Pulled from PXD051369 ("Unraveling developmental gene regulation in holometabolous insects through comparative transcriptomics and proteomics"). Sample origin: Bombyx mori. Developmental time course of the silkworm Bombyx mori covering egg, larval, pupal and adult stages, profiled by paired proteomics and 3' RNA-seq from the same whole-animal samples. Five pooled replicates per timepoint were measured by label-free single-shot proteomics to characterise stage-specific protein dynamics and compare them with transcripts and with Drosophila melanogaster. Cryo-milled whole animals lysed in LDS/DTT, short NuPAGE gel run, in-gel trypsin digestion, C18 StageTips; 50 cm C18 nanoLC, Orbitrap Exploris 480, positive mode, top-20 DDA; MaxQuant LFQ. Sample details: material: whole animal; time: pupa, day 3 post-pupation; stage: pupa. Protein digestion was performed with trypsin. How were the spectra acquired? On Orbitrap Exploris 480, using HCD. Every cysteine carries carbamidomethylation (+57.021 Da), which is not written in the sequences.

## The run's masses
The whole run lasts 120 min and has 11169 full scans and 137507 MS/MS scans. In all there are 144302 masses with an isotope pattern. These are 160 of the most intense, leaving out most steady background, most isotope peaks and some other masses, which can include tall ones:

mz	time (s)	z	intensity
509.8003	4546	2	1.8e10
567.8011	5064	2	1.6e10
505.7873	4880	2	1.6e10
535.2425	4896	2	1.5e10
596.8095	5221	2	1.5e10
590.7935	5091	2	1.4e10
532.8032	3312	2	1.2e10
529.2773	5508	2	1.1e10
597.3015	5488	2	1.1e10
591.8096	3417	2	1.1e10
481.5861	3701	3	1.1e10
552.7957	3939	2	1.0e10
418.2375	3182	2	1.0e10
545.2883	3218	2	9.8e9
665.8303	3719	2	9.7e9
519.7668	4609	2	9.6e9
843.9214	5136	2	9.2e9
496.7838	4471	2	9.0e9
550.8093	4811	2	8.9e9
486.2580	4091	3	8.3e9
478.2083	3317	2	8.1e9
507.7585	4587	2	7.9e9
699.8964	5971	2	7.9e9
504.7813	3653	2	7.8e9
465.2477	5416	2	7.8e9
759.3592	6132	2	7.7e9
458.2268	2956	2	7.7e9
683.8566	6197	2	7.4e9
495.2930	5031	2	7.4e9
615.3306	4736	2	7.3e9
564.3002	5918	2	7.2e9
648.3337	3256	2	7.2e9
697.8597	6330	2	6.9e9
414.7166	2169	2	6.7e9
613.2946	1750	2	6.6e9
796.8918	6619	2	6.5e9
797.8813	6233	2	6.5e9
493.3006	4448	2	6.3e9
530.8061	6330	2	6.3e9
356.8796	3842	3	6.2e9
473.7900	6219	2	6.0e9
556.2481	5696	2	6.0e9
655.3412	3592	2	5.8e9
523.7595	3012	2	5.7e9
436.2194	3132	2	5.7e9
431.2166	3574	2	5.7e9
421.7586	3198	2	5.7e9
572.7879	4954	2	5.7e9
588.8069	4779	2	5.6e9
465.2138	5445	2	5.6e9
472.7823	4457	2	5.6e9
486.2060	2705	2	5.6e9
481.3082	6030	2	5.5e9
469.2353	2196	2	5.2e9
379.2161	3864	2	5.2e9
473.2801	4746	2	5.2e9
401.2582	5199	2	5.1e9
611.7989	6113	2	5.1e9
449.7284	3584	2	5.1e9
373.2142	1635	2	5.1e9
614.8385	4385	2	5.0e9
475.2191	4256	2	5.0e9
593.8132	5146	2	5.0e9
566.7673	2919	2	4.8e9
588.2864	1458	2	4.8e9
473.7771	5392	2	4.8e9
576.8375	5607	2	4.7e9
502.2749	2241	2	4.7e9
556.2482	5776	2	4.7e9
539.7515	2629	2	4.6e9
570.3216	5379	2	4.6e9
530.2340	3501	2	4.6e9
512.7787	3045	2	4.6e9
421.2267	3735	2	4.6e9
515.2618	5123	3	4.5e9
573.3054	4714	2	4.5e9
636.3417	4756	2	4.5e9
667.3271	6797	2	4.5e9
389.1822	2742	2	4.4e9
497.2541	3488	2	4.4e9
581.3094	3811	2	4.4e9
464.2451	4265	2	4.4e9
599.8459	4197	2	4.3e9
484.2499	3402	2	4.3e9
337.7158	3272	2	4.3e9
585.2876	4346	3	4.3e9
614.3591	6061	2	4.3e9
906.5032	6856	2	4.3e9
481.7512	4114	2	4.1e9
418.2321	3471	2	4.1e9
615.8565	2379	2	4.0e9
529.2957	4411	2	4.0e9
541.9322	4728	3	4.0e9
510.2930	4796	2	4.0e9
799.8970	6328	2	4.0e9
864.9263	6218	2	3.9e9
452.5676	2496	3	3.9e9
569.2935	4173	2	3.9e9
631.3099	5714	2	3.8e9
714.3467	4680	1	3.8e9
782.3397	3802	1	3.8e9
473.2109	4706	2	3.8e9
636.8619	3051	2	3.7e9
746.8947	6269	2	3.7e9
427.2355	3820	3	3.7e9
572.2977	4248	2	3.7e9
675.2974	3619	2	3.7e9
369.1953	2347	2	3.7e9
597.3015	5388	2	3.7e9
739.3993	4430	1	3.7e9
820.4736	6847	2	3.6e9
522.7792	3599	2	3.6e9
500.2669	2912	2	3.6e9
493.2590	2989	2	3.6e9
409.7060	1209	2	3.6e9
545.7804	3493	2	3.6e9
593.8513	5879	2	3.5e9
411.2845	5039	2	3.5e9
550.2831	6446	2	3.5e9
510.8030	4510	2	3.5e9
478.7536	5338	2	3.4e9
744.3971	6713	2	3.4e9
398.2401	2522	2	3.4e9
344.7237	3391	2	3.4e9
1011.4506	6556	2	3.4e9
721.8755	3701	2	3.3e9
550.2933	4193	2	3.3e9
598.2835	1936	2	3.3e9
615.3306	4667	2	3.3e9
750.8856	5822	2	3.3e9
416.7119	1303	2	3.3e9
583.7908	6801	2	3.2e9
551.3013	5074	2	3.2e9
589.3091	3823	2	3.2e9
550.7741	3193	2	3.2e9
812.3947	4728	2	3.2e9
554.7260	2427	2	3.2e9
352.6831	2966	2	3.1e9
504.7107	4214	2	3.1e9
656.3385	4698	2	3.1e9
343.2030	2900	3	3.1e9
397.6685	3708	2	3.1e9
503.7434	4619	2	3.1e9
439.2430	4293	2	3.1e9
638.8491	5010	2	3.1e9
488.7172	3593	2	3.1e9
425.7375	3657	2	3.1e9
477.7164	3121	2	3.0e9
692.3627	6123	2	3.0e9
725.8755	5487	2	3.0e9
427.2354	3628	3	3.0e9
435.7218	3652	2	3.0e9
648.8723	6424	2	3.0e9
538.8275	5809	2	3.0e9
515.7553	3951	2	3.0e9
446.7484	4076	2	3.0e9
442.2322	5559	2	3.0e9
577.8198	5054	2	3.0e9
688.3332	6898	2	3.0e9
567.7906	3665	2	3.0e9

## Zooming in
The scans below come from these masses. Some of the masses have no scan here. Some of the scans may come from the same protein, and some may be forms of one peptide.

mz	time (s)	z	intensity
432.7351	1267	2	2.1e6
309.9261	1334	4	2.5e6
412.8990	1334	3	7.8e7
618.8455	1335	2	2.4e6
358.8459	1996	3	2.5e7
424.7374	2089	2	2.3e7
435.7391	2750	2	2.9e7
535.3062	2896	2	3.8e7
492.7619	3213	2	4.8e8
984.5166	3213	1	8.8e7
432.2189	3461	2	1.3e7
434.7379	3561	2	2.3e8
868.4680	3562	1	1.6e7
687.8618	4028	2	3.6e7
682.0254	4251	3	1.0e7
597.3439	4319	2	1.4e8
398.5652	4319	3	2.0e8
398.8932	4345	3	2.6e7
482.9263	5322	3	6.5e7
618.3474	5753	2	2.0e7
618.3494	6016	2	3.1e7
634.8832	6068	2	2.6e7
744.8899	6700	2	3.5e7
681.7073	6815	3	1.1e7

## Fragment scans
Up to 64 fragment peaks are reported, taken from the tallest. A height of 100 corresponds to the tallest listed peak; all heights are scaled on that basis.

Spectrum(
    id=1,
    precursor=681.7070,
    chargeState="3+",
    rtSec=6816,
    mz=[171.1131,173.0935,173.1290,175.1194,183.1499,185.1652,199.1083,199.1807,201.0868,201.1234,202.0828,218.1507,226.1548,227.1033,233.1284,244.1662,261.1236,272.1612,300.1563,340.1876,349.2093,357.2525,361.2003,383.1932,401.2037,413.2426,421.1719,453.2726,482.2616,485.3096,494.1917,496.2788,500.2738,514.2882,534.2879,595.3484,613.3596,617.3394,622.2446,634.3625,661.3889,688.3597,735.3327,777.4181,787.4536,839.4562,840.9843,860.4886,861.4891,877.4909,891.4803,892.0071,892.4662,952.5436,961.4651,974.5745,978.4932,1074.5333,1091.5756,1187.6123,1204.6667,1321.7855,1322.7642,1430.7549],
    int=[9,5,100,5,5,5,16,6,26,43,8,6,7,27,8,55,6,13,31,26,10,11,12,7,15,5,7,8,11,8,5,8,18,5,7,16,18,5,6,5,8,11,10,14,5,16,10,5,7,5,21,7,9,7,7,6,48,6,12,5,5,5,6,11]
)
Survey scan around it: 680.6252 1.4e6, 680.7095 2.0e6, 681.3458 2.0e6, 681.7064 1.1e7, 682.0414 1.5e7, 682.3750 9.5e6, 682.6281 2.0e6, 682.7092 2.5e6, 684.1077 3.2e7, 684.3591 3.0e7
Best match: TVAEVLPELISNYEQLPK (99%)
From: Prefoldin subunit 2 (101744616, A0A8R1WHI3)
Peak assignments:
internal-VA 171.1131
internal-AE-CO 173.0935
a(2) 173.1290
internal-PE-CO 199.1083
internal-AE 201.0868
b(2) 201.1234
internal-SN 202.0828
y(2)-H2O 226.1548
internal-PE 227.1033
y(2) 244.1662
b(3) 272.1612
internal-VAE 300.1563
internal-LPE 340.1876
y(3) 357.2525
b(4)-H2O 383.1932
b(4) 401.2037
internal-AEVL 413.2426
internal-YEQ 421.1719
internal-LPEL 453.2726
b(5)-H2O 482.2616
y(4) 485.3096
internal-SNYE 494.1917
b(5) 500.2738
b(6)-H2O 595.3484
b(6) 613.3596
y(6) 777.4181
b(8) 839.4562
b(9) 952.5436
y(8)-NH3 961.4651
y(8) 978.4932
y(9) 1091.5756
y(10) 1204.6667
y(12) 1430.7549

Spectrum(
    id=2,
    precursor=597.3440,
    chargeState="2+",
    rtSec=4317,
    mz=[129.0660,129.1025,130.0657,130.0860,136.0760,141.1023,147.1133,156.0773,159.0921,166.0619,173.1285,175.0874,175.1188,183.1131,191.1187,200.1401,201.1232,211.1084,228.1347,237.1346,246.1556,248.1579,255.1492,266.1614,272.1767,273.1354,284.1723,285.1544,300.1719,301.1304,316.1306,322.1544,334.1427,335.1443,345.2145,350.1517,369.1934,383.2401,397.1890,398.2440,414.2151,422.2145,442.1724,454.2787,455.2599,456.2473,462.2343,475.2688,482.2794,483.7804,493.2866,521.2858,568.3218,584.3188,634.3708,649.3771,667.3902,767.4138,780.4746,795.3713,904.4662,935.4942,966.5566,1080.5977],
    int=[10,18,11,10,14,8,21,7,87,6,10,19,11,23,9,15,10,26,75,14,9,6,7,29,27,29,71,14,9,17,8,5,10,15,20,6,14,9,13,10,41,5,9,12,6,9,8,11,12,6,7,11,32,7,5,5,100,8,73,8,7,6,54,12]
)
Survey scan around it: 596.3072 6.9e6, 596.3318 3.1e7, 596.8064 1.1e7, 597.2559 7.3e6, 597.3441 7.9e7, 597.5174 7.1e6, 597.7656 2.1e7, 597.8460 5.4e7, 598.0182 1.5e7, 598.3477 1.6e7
Best match: INWIVNAVHK (99%)
From: Ribosomal protein L15 (RpL15, Q5UAS3)
Peak assignments:
y(1)-H2O 129.1025
y(1)-NH3 130.0860
y(1) 147.1133
imm W 159.0921
a(2) 200.1401
b(2)-NH3 211.1084
b(2) 228.1347
internal-VH 237.1346
y(2)-H2O 266.1614
internal-WI-CO 272.1767
internal-NW-CO 273.1354
y(2) 284.1723
internal-VNA 285.1544
internal-WI 300.1719
internal-NW 301.1304
y(3) 383.2401
b(3)-NH3 397.1890
internal-IVNA 398.2440
b(3) 414.2151
internal-NAVH 422.2145
y(4) 454.2787
y(8)-NH3++ 475.2688
y(8)++ 483.7804
y(5) 568.3218
y(6) 667.3902
y(7) 780.4746
y(8) 966.5566
y(9) 1080.5977

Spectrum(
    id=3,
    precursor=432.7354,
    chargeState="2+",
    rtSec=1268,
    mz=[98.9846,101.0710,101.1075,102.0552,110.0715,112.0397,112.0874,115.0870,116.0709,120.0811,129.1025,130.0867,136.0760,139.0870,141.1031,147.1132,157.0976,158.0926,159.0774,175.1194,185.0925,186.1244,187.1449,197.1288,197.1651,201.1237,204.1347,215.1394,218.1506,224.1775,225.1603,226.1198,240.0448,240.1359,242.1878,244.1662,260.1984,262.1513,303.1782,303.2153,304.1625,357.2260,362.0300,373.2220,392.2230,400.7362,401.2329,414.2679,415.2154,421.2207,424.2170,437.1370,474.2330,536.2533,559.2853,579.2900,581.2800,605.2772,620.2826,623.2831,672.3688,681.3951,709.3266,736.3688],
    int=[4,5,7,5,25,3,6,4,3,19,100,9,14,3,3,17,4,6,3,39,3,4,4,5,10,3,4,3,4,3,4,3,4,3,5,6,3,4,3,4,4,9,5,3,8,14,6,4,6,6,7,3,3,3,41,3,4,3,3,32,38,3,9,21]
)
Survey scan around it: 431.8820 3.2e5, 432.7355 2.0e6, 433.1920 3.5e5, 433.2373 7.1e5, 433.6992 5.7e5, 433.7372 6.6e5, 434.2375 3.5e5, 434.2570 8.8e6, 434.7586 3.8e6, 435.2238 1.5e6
Best match: KLSDVM(ox)R (99%)
From: Ribosomal protein L15 (RpL15, Q5UAS3)
Peak assignments:
a(1) 101.1075
imm R-NH3 112.0874
y(1)-NH3 158.0926
y(1) 175.1194
b(2)-H2O 224.1775
b(2)-NH3 225.1603
b(2) 242.1878
y(3)-CH4SO 357.2260
precursor-CH4SO++ 400.7362
y(3) 421.2207
precursor-NH3++ 424.2170
y(4) 536.2533
y(5)-CH4SO 559.2853
y(5)-H2O 605.2772
y(5) 623.2831
y(6)-CH4SO 672.3688
y(6) 736.3688

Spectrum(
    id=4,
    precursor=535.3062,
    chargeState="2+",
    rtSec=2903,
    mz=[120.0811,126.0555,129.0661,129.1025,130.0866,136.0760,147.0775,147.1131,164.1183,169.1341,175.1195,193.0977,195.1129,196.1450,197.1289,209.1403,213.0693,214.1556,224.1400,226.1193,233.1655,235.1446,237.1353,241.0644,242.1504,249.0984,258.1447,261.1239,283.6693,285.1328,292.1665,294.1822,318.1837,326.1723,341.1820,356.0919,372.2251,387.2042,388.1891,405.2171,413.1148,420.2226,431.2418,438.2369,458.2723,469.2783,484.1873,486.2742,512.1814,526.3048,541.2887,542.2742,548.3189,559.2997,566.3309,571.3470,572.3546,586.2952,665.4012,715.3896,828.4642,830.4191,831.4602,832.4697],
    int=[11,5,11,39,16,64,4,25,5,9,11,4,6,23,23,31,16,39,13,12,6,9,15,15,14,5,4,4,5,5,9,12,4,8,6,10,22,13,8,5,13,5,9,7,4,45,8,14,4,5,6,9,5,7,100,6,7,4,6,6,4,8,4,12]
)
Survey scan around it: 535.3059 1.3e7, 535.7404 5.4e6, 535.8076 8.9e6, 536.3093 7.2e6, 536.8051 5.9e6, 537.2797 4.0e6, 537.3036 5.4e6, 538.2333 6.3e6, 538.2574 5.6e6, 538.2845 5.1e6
Best match: QIYVPPPQK (99%)
From: Putative cuticle protein (BmorCPT4, C0H6Z4)
Peak assignments:
y(1)-H2O 129.1025
y(1)-NH3 130.0866
imm Y 136.0760
y(1) 147.1131
internal-VP-CO 169.1341
internal-PP 195.1129
internal-VP 197.1289
a(2) 214.1556
b(2)-H2O 224.1400
internal-PQ 226.1193
y(4)++ 235.1446
b(2) 242.1504
y(2)-NH3 258.1447
y(5)++ 283.6693
internal-PPP 292.1665
internal-VPP 294.1822
y(3) 372.2251
b(3)-H2O 387.2042
b(3)-NH3 388.1891
b(3) 405.2171
internal-PPPQ 420.2226
y(4) 469.2783
b(4)-H2O 486.2742
precursor-H2O++ 526.3048
y(5) 566.3309
y(6) 665.4012
y(7) 828.4642

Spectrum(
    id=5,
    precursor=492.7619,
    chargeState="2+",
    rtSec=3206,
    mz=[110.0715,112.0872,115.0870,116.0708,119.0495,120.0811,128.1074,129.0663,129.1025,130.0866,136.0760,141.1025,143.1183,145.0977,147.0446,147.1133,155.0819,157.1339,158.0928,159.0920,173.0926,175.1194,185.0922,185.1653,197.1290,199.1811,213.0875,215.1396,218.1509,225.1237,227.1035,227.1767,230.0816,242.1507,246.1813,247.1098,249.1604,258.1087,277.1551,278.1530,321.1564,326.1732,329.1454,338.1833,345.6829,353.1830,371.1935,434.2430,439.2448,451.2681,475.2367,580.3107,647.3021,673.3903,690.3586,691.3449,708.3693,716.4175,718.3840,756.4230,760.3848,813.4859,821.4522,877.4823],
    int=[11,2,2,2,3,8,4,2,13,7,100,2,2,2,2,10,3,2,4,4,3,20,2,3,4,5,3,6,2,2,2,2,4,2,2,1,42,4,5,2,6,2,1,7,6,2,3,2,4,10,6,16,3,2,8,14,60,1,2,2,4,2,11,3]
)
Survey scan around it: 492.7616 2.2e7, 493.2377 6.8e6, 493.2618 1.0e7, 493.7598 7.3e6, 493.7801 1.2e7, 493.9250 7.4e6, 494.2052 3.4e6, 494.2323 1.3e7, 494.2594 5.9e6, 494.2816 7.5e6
Best match: YIQELYR (99%)
From: Ribosomal protein L15 (RpL15, Q5UAS3)
Peak assignments:
imm R-NH3 112.0872
imm Y 136.0760
y(1)-NH3 158.0928
y(1) 175.1194
internal-IQ 242.1507
a(2) 249.1604
internal-QE 258.1087
b(2) 277.1551
y(2)-NH3 321.1564
y(2) 338.1833
y(5)-H2O++ 345.6829
internal-IQE-H2O 353.1830
internal-IQE 371.1935
y(3)-NH3 434.2430
y(3) 451.2681
y(4) 580.3107
y(5)-H2O 690.3586
y(5)-NH3 691.3449
y(5) 708.3693
y(6) 821.4522

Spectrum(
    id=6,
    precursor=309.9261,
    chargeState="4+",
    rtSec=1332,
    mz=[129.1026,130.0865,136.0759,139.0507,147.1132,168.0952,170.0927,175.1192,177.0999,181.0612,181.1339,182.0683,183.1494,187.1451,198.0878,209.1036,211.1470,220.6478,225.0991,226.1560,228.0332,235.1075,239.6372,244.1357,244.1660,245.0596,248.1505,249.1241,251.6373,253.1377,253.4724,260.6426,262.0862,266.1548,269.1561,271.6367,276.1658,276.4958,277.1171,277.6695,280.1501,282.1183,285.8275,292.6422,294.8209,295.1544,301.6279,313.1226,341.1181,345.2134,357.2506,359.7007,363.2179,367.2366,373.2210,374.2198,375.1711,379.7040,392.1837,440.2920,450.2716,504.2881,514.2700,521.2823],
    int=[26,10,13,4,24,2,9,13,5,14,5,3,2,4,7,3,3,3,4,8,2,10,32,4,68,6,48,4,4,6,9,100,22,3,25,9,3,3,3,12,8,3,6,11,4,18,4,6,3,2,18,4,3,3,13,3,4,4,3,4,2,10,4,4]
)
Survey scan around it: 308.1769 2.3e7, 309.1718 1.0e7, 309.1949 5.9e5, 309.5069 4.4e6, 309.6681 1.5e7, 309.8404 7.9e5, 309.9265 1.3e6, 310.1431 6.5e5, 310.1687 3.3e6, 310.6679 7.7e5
Best match: SHGVNQLKPTR (90%)
From: Ribosomal protein L15 (RpL15, Q5UAS3)
Peak assignments:
y(1) 175.1192
b(2) 225.0991
y(2) 276.1658
b(3) 282.1183
y(6)-NH3++ 363.2179
y(3) 373.2210

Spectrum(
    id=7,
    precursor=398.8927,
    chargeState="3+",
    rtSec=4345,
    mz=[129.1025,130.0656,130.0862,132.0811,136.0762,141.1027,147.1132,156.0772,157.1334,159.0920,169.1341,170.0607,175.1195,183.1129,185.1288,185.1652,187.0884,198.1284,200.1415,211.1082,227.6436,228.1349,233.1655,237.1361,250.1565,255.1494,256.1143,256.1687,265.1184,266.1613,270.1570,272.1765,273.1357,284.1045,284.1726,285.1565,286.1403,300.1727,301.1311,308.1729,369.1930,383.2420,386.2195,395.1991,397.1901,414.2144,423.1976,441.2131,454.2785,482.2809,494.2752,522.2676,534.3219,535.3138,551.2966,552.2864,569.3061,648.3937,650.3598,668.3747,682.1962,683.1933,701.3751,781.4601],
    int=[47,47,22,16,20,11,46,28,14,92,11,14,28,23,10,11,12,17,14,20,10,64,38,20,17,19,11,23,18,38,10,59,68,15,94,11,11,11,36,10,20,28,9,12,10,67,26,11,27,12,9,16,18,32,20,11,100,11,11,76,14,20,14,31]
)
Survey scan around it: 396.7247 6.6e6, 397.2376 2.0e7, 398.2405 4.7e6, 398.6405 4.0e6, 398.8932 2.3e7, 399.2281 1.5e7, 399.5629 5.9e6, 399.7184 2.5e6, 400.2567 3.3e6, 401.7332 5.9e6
Compared with scan 2, this peptide measures about 0.98 Da heavier. Recurring here: that scan's b(2), b(3), y(1), y(2), y(3) and y(4). Shifted by that mass: that scan's y(5) to 569.3061, y(6) to 668.3747, y(7) to 781.4601.
Best match: INWIVN(deam)AVHK (99%)
From: Ribosomal protein L15 (RpL15, Q5UAS3)
Peak assignments:
y(1)-H2O 129.1025
y(1)-NH3 130.0862
y(1) 147.1132
imm W 159.0920
a(2) 200.1415
b(2)-NH3 211.1082
y(4)++ 227.6436
b(2) 228.1349
internal-VH 237.1361
y(2)-H2O 266.1613
internal-WI-CO 272.1765
internal-NW-CO 273.1357
y(2) 284.1726
y(5)++ 285.1565
internal-VN(deam)A 286.1403
internal-WI 300.1727
internal-NW 301.1311
internal-AVH 308.1729
y(3) 383.2420
a(3) 386.2195
b(3)-NH3 397.1901
b(3) 414.2144
internal-N(deam)AVH 423.1976
y(4) 454.2785
y(5) 569.3061
y(6) 668.3747
y(7) 781.4601

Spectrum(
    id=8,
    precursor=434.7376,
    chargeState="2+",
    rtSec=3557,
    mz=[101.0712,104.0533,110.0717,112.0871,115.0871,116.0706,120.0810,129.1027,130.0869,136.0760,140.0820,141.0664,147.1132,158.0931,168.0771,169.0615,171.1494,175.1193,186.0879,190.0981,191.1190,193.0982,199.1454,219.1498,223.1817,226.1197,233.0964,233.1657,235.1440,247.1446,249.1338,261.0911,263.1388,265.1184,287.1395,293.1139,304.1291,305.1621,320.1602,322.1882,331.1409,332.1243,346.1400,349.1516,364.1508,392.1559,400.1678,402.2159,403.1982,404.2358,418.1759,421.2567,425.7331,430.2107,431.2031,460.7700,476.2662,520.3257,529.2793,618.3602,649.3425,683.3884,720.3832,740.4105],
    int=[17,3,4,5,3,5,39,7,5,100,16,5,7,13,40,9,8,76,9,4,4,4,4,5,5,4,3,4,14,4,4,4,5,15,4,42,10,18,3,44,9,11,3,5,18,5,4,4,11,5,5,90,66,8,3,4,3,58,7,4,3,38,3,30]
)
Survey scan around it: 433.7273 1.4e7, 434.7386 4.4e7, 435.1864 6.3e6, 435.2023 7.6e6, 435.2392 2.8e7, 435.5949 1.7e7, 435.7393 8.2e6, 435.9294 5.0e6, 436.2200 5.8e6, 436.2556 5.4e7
Best match: QGYVVFR (99%)
From: Ribosomal protein L15 (RpL15, Q5UAS3)
Peak assignments:
a(1) 101.0712
imm R-NH3 112.0871
imm F 120.0810
imm Y 136.0760
a(2) 158.0931
b(2)-H2O 168.0771
b(2)-NH3 169.0615
internal-VV-CO 171.1494
y(1) 175.1193
b(2) 186.0879
internal-VV 199.1454
internal-VF-CO 219.1498
internal-YV-CO 235.1440
internal-VF 247.1446
internal-YV 263.1388
y(2)-NH3 305.1621
internal-GYV 320.1602
y(2) 322.1882
b(3)-H2O 331.1409
b(3)-NH3 332.1243
b(3) 349.1516
y(3) 421.2567
precursor-H2O++ 425.7331
b(4)-H2O 430.2107
y(4) 520.3257
b(5)-H2O 529.2793
y(5) 683.3884
y(6) 740.4105

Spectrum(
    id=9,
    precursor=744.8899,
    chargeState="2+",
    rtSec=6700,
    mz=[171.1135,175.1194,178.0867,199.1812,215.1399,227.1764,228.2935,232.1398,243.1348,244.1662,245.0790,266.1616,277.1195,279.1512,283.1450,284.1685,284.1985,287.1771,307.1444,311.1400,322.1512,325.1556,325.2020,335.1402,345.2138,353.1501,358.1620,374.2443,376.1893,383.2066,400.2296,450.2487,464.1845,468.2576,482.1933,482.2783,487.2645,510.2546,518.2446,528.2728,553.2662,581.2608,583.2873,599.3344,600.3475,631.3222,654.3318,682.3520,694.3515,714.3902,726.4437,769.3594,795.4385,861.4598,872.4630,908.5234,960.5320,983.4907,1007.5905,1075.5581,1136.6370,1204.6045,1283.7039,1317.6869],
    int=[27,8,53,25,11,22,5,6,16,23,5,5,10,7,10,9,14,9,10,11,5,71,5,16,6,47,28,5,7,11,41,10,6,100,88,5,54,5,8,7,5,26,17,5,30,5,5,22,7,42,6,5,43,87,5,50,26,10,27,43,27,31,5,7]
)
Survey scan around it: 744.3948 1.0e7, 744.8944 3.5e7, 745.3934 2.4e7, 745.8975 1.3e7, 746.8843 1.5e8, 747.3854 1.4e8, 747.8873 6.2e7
Best match: (ac)-YFEVILVDPSHK (80%)
From: Ribosomal protein L15 (RpL15, Q5UAS3), if the peptide is right
Peak assignments:
a(1) 178.0867
internal-IL-CO 199.1812
internal-IL 227.1764
y(2)-H2O 266.1616
internal-FE 277.1195
y(2) 284.1685
internal-PSH 322.1512
a(2) 325.1556
b(2)-H2O 335.1402
b(2) 353.1501
internal-FEV 376.1893
y(4)-H2O 450.2487
b(3)-H2O 464.1845
y(4) 468.2576
b(3) 482.1933
a(4) 553.2662
b(4) 581.2608
y(5) 583.2873
y(6) 682.3520
b(5) 694.3515
y(7) 795.4385
y(8) 908.5234
y(9) 1007.5905
y(10) 1136.6370
y(11) 1283.7039

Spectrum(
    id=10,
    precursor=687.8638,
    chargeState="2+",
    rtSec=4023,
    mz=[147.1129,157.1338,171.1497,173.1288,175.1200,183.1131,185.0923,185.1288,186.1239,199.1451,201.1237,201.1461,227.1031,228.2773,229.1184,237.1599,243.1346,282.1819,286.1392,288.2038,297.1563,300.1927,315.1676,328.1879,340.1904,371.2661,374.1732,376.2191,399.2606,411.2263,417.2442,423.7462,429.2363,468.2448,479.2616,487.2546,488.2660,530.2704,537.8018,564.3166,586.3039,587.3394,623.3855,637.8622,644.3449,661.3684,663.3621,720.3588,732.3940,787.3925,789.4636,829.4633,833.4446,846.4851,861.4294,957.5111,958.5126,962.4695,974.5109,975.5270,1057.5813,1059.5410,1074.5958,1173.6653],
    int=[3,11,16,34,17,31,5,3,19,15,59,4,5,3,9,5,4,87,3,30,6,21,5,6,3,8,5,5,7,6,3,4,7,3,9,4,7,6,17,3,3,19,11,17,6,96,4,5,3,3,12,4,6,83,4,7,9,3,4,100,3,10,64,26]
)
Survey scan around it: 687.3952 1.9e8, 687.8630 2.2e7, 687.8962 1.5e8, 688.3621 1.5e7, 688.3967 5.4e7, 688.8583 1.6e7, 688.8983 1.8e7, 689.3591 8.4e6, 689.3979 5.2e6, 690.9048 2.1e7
Best match: AIQSLEDQLTQK as its M+1 isotope (15%); or TTLPELGGDASSVK (10%); or AIQ(deam)SLEDQLTQK (10%)
From: Prefoldin subunit 2 (101744616, A0A8R1WHI3), if the peptide is right
Peak assignments, taking the likeliest candidate:
y(1) 147.1129
a(2) 157.1338
b(2) 185.1288
y(3) 376.2191
y(10)-H2O++ 586.3039
y(6) 732.3940
y(7) 861.4294
y(8) 974.5109

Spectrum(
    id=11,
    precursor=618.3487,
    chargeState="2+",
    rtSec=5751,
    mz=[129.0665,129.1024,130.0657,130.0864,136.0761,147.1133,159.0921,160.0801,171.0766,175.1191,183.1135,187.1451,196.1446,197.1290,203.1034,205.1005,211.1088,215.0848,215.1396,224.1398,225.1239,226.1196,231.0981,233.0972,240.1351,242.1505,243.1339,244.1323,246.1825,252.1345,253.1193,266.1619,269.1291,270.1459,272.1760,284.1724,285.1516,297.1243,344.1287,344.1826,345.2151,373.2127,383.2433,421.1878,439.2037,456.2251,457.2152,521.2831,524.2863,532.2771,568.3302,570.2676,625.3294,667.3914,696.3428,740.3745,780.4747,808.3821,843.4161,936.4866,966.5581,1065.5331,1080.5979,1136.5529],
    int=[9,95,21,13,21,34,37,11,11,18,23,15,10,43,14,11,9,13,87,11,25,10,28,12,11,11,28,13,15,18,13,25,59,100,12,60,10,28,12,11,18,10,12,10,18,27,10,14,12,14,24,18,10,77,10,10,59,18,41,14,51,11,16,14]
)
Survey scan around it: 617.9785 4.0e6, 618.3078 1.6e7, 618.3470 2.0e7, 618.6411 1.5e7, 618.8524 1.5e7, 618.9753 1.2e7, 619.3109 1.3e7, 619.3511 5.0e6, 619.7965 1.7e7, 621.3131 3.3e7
Compared with scan 2, this peptide measures about 42.01 Da heavier. Recurring here: that scan's y(1), y(2), y(3), y(6), y(7), y(8) and y(9). Shifted by that mass: scan 2's b(2) to 270.1459, b(3) to 456.2251.
Best match: (ac)-INWIVNAVHK (70%)
From: Ribosomal protein L15 (RpL15, Q5UAS3), if the peptide is right
Peak assignments:
y(1)-H2O 129.1024
y(1)-NH3 130.0864
y(1) 147.1133
imm W 159.0921
a(2) 242.1505
b(2)-H2O 252.1345
b(2)-NH3 253.1193
y(2)-H2O 266.1619
b(2) 270.1459
y(2) 284.1724
y(3) 383.2433
b(3)-NH3 439.2037
b(3) 456.2251
y(6) 667.3914
y(7) 780.4747
y(8) 966.5581
y(9) 1080.5979

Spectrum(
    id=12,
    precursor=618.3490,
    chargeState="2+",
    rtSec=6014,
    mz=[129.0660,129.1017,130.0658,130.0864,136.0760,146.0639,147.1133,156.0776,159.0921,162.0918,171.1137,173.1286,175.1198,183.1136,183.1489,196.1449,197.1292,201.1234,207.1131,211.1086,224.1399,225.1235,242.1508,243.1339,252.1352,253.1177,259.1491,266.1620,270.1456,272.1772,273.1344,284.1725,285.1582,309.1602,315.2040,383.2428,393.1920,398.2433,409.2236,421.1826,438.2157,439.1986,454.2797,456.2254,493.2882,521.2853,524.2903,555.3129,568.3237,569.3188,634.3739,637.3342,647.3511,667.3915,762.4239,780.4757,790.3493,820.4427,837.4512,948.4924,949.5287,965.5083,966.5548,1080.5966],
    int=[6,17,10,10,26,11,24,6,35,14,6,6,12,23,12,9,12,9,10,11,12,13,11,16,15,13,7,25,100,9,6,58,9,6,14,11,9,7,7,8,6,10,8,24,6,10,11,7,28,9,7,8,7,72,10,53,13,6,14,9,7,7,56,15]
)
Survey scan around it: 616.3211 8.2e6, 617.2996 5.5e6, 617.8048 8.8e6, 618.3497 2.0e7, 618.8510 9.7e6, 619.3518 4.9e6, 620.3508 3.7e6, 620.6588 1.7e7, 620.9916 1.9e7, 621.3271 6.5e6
Compared with scan 2, this peptide measures about 42.01 Da heavier. Recurring here: that scan's y(2), y(3), y(4), y(5), y(6), y(7), y(8) and y(9). Shifted by that mass: that scan's b(2) to 270.1456, b(3) to 456.2254.
Best match: (ac)-INWIVNAVHK (50%)
From: Ribosomal protein L15 (RpL15, Q5UAS3), if the peptide is right
Peak assignments:
y(1)-H2O 129.1017
y(1)-NH3 130.0864
y(1) 147.1133
imm W 159.0921
internal-AV 171.1137
a(2) 242.1508
b(2)-H2O 252.1352
b(2)-NH3 253.1177
y(2)-H2O 266.1620
b(2) 270.1456
y(2) 284.1725
internal-VNA 285.1582
y(3) 383.2428
internal-IVNA 398.2433
b(3)-H2O 438.2157
b(3)-NH3 439.1986
y(4) 454.2797
b(3) 456.2254
y(5) 568.3237
y(6) 667.3915
y(7) 780.4757
y(8)-NH3 949.5287
y(8) 966.5548
y(9) 1080.5966

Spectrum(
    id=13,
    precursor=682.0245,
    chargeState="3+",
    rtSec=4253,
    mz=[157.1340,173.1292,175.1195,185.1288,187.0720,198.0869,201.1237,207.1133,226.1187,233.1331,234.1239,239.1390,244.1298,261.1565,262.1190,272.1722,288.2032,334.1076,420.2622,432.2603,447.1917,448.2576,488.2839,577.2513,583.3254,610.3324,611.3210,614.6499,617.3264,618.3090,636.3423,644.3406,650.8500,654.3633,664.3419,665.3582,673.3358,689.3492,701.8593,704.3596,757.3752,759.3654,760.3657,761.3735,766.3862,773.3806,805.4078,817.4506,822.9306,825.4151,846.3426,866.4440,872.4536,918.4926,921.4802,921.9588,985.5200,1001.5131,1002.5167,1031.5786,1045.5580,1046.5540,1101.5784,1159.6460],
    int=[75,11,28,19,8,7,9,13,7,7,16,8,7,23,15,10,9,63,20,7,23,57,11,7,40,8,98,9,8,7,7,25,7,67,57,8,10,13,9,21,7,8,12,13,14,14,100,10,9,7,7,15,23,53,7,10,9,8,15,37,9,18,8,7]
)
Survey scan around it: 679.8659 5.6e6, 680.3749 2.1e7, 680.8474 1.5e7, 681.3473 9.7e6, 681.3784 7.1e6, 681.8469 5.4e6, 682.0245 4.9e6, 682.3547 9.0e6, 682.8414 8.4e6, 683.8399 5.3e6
Best match: AIQSLEDQLTQKGEEINK (98%)
From: Prefoldin subunit 2 (101744616, A0A8R1WHI3)
Peak assignments:
a(2) 157.1340
b(2) 185.1288
y(2)-NH3 244.1298
y(2) 261.1565
y(6) 689.3492
y(12)++ 701.8593
b(7) 757.3752
y(13)++ 766.3862
y(7) 817.4506
y(14)++ 822.9306
y(15)++ 866.4440
y(16)-H2O++ 921.4802
y(16)-NH3++ 921.9588
y(9) 1046.5540
y(10) 1159.6460
Another precursor seems to contribute: DAM(ox)LITSEAEIR [z=2] - y(1) 175.1195, b(2) 187.0720, y(2) 288.2032, b(3) 334.1076, b(4) 447.1917, y(4) 488.2839, y(5) 617.3264, y(6) 704.3596, y(7) 805.4078, y(8) 918.4926, y(9) 1031.5786

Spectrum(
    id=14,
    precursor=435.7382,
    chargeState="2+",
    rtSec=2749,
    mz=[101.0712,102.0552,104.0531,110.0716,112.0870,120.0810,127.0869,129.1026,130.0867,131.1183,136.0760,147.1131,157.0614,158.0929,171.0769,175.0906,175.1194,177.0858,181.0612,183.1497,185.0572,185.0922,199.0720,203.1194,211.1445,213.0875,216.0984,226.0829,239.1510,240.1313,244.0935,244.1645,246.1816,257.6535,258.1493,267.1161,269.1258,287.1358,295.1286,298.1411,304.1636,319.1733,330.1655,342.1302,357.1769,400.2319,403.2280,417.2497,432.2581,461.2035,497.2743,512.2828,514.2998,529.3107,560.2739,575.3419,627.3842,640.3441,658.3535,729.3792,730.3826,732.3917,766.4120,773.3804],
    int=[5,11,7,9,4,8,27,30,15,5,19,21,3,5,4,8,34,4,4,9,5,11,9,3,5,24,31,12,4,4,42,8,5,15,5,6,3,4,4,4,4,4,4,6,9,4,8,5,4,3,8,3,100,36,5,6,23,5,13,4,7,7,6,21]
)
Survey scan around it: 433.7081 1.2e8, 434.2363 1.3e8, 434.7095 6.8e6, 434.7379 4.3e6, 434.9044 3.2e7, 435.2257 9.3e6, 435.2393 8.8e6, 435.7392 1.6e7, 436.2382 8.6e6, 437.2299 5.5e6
Best match: NEIPIER (85%)
From: Ribosome maturation protein SBDS (101735480, A0A8R1WMR5)
Peak assignments:
imm E 102.0552
imm R-NH3 112.0870
y(1)-NH3 158.0929
y(1) 175.1194
a(2) 216.0984
b(2)-H2O 226.0829
b(2) 244.0935
y(4)++ 257.6535
y(2)-NH3 287.1358
y(2) 304.1636
b(3) 357.1769
y(3) 417.2497
y(4)-NH3 497.2743
y(4) 514.2998
y(5) 627.3842

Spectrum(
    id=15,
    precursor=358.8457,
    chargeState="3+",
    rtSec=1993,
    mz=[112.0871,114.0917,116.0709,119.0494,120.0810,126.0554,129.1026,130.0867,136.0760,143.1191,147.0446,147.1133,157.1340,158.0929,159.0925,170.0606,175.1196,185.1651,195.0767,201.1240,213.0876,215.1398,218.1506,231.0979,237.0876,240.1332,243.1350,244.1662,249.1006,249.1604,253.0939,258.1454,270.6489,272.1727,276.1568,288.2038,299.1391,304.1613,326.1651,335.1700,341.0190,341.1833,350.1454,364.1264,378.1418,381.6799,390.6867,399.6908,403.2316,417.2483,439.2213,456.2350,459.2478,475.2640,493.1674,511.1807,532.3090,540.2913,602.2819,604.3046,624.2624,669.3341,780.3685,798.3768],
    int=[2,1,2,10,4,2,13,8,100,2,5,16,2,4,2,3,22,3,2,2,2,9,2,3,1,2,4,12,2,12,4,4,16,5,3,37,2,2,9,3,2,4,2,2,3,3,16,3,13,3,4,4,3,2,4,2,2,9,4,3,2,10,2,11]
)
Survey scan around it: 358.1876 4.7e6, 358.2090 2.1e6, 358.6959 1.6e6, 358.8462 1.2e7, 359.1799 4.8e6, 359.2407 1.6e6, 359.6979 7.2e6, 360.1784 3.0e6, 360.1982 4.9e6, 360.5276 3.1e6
Best match: YIEEHDIR (99%)
From: Prefoldin subunit 2 (101744616, A0A8R1WHI3)
Peak assignments:
imm R-NH3 112.0871
imm Y 136.0760
y(1)-NH3 158.0929
y(1) 175.1196
internal-IE-CO 215.1398
internal-IE 243.1350
a(2) 249.1604
internal-HD 253.0939
y(4)++ 270.6489
y(2) 288.2038
y(5)-H2O++ 326.1651
y(5)++ 335.1700
y(6)-H2O++ 390.6867
y(6)++ 399.6908
y(3) 403.2316
y(7)++ 456.2350
internal-EEHD 511.1807
y(4) 540.2913
y(5) 669.3341
y(6)-H2O 780.3685
y(6) 798.3768

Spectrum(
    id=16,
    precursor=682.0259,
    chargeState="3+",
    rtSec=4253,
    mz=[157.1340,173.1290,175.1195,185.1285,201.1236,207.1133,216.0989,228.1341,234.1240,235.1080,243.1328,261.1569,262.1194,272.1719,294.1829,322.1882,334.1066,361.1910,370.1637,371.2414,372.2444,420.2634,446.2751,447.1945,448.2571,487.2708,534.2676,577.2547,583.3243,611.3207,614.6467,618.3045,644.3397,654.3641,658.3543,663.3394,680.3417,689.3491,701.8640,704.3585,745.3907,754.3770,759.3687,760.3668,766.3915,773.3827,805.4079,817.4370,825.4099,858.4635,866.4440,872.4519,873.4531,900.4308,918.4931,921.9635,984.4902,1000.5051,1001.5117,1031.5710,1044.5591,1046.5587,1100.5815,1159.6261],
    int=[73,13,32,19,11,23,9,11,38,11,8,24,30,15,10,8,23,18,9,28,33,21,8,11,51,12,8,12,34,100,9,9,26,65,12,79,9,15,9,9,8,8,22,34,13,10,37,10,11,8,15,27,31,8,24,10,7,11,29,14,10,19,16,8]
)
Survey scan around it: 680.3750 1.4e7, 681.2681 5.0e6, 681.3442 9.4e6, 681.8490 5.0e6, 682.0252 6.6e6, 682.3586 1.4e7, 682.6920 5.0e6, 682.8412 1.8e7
The same precursor as scan 13 and at about the same time. Shared peaks include scan 13's y(2), y(6), y(7), y(9), y(10), y(12)++, y(13)++ and y(15)++.
Best match: AIQSLEDQLTQKGEEINK (99%)
From: Prefoldin subunit 2 (101744616, A0A8R1WHI3)
Peak assignments:
a(2) 157.1340
b(2) 185.1285
y(2) 261.1569
y(11)++ 644.3397
y(6) 689.3491
y(12)++ 701.8640
y(13)++ 766.3915
y(7) 817.4370
y(15)++ 866.4440
y(16)-NH3++ 921.9635
y(9) 1046.5587
y(10) 1159.6261
Another precursor seems to contribute: DAM(ox)LITSEAEIR [z=2] - y(1) 175.1195, b(3) 334.1066, b(4) 447.1945, y(6) 704.3585, y(7) 805.4079, y(8) 918.4931, y(9) 1031.5710

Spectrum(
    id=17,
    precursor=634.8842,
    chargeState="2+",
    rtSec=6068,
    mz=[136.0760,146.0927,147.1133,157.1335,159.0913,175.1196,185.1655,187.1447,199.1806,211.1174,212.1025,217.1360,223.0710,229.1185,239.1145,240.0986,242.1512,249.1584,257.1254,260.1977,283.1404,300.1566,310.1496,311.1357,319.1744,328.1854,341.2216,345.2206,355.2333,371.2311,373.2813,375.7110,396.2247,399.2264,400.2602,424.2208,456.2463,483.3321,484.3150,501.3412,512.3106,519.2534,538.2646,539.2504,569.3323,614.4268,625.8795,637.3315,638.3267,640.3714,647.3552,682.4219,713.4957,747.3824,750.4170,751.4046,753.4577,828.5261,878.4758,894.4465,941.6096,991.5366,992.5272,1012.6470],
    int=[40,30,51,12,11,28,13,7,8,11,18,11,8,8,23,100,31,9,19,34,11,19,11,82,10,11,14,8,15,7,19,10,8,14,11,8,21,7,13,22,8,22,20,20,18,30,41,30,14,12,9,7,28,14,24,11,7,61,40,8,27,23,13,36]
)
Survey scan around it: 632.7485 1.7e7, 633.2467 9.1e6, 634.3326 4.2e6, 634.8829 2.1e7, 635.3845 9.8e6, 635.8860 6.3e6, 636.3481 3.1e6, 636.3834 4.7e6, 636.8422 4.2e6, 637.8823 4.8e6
Best match: QQALDVIQILK (99%)
From: Ribosome maturation protein SBDS (101735480, A0A8R1WMR5)
Peak assignments:
y(1) 147.1133
internal-LD 229.1185
b(2)-H2O 239.1145
b(2)-NH3 240.0986
internal-IQ 242.1512
b(2) 257.1254
y(2) 260.1977
internal-ALD 300.1566
b(3)-H2O 310.1496
b(3)-NH3 311.1357
internal-LDV 328.1854
internal-VIQ 341.2216
internal-IQI 355.2333
y(3) 373.2813
internal-ALDV 399.2264
b(4)-NH3 424.2208
internal-DVIQ 456.2463
y(4)-H2O 483.3321
y(4)-NH3 484.3150
y(4) 501.3412
b(5)-H2O 538.2646
b(5)-NH3 539.2504
y(5) 614.4268
precursor-H2O++ 625.8795
b(6)-H2O 637.3315
y(6) 713.4957
b(7)-H2O 750.4170
b(7)-NH3 751.4046
y(7) 828.5261
b(8)-H2O 878.4758
y(8) 941.6096
y(9) 1012.6470

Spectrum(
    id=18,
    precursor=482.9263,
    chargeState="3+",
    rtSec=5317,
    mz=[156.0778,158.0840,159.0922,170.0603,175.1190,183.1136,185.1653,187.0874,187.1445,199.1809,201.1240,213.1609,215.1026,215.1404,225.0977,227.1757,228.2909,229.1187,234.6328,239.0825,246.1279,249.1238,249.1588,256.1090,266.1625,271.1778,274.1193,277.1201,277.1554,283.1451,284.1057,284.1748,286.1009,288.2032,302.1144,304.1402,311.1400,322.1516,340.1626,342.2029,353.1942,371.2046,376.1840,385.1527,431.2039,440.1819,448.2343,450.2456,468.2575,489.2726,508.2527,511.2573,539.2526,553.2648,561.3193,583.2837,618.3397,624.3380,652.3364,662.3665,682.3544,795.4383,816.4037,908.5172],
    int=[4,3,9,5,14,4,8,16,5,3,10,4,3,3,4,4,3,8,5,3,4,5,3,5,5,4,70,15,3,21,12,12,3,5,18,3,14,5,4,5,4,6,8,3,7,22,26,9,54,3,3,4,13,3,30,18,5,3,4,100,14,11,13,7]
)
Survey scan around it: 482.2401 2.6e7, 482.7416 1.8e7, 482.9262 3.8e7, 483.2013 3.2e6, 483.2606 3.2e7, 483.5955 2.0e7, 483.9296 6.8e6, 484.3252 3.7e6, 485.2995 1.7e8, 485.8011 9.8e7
Best match: YFEVILVDPSHK (99%)
From: Ribosomal protein L15 (RpL15, Q5UAS3)
Peak assignments:
y(4)++ 234.6328
y(2)-H2O 266.1625
a(2) 283.1451
y(2) 284.1748
internal-PSH-H2O 304.1402
b(2) 311.1400
internal-PSH 322.1516
internal-EVI 342.2029
y(3)-H2O 353.1942
y(3) 371.2046
b(3) 440.1819
y(4)-H2O 450.2456
y(4) 468.2575
internal-FEVI 489.2726
a(4) 511.2573
b(4) 539.2526
y(5) 583.2837
a(5) 624.3380
b(5) 652.3364
y(6) 682.3544
y(7) 795.4383
y(8) 908.5172

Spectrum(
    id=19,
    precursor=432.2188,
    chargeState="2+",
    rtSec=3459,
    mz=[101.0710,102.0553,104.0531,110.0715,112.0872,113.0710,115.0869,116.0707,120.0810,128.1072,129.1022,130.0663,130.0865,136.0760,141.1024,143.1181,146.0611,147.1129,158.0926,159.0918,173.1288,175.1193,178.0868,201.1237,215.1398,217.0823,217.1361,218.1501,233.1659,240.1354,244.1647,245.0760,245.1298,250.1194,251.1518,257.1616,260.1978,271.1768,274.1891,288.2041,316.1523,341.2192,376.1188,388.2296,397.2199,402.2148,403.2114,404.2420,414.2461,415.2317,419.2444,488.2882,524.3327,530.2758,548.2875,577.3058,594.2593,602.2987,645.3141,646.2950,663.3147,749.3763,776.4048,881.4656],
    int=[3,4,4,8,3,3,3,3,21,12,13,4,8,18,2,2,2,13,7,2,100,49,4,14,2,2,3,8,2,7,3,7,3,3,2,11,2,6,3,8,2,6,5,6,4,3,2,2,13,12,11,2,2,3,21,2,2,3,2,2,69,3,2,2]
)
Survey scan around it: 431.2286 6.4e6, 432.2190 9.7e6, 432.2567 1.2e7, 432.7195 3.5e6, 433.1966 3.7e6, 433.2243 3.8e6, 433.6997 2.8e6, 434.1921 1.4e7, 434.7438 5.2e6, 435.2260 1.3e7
Best match: SLDEMIR (99%)
From: Ribosome maturation protein SBDS (101735480, A0A8R1WMR5)
Peak assignments:
imm E 102.0553
imm M 104.0531
imm R-NH3 112.0872
y(1)-NH3 158.0926
a(2) 173.1288
y(1) 175.1193
b(2) 201.1237
internal-DE-CO 217.0823
internal-DE 245.0760
y(2)-NH3 271.1768
y(2) 288.2041
b(3) 316.1523
internal-DEM 376.1188
y(3)-NH3 402.2148
y(3) 419.2444
y(4)-H2O 530.2758
y(4) 548.2875
y(5) 663.3147
y(6) 776.4048

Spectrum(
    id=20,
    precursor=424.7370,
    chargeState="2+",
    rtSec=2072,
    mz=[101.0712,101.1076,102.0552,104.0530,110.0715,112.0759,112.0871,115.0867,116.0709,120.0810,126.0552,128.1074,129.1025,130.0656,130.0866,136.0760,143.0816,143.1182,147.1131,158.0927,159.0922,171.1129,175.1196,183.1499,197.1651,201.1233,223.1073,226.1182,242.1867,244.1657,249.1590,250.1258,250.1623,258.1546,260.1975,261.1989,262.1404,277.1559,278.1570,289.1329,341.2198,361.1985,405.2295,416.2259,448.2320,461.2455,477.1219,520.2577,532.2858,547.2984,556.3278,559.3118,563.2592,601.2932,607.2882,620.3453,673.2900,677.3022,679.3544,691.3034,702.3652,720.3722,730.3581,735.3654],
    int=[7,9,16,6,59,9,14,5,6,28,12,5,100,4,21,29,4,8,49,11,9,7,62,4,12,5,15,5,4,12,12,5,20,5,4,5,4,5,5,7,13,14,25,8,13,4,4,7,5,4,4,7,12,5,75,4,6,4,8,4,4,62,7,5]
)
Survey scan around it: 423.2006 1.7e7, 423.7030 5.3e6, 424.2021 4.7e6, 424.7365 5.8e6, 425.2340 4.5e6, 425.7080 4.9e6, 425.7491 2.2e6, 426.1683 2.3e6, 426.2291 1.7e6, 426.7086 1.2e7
Against scan 3, the neutral mass is about 16.00 Da lighter. Recurring here: scan 3's b(2) and y(1). Moved by the same mass: that scan's y(3) to 405.2295, y(4) to 520.2577, y(5) to 607.2882, y(6) to 720.3722.
Best match: KLSDVMR (99%)
From: Ribosomal protein L15 (RpL15, Q5UAS3)
Peak assignments:
a(1) 101.1076
imm M 104.0530
imm R-NH3 112.0871
y(1)-NH3 158.0927
y(1) 175.1196
b(2) 242.1867
y(2)-NH3 289.1329
y(3) 405.2295
precursor-NH3++ 416.2259
y(4) 520.2577
y(5) 607.2882
y(6)-H2O 702.3652
y(6) 720.3722

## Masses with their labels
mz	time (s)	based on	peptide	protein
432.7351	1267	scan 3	KLSDVM(ox)R	RpL15
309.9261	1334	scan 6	SHGVNQLKPTR	RpL15
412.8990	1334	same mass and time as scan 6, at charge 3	SHGVNQLKPTR	RpL15
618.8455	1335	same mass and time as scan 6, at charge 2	SHGVNQLKPTR	RpL15
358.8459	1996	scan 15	YIEEHDIR	Prefoldin subunit 2 (A0A8R1WHI3)
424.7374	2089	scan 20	KLSDVMR	RpL15
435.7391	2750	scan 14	NEIPIER	Ribosome maturation protein SBDS (A0A8R1WMR5)
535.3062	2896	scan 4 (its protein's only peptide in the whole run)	QIYVPPPQK	BmorCPT4 (rests on one peptide)
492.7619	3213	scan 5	YIQELYR	RpL15
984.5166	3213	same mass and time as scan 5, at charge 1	YIQELYR	RpL15
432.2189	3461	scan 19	SLDEMIR	Ribosome maturation protein SBDS (A0A8R1WMR5)
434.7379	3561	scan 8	QGYVVFR	RpL15
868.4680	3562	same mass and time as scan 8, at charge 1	QGYVVFR	RpL15
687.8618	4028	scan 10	AIQSLEDQLTQK as its M+1 isotope (only a guess)	Prefoldin subunit 2 (A0A8R1WHI3), if the peptide is right
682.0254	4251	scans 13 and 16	AIQSLEDQLTQKGEEINK	Prefoldin subunit 2 (A0A8R1WHI3)
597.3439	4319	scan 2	INWIVNAVHK	RpL15
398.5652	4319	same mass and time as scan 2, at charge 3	INWIVNAVHK	RpL15
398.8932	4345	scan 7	INWIVN(deam)AVHK	RpL15
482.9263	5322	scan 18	YFEVILVDPSHK	RpL15
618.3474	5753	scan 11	(ac)-INWIVNAVHK (uncertain)	RpL15, if the peptide is right
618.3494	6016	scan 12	(ac)-INWIVNAVHK (uncertain)	RpL15, if the peptide is right
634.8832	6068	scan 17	QQALDVIQILK	Ribosome maturation protein SBDS (A0A8R1WMR5)
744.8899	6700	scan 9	(ac)-YFEVILVDPSHK (uncertain)	RpL15, if the peptide is right
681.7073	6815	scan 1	TVAEVLPELISNYEQLPK	Prefoldin subunit 2 (A0A8R1WHI3)

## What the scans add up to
- Scans 1, 13, 15 and 16: 3 peptides of Prefoldin subunit 2 (101744616, A0A8R1WHI3). These scans cover residues 72-115 of its 143 residues. Scan 10 may belong here too.
- Scans 2, 3, 5, 6, 7, 8, 18 and 20: 6 peptides of Ribosomal protein L15 (RpL15, Q5UAS3). These scans cover residues 6-12, 14-20, 57-63, 86-96, 129-140 and 148-157 of its 204 residues. Scans 9, 11 and 12 may belong here too.
- Scans 14, 17 and 19: 3 peptides of Ribosome maturation protein SBDS (101735480, A0A8R1WMR5). These scans cover residues 153-170 and 221-227 of its 251 residues.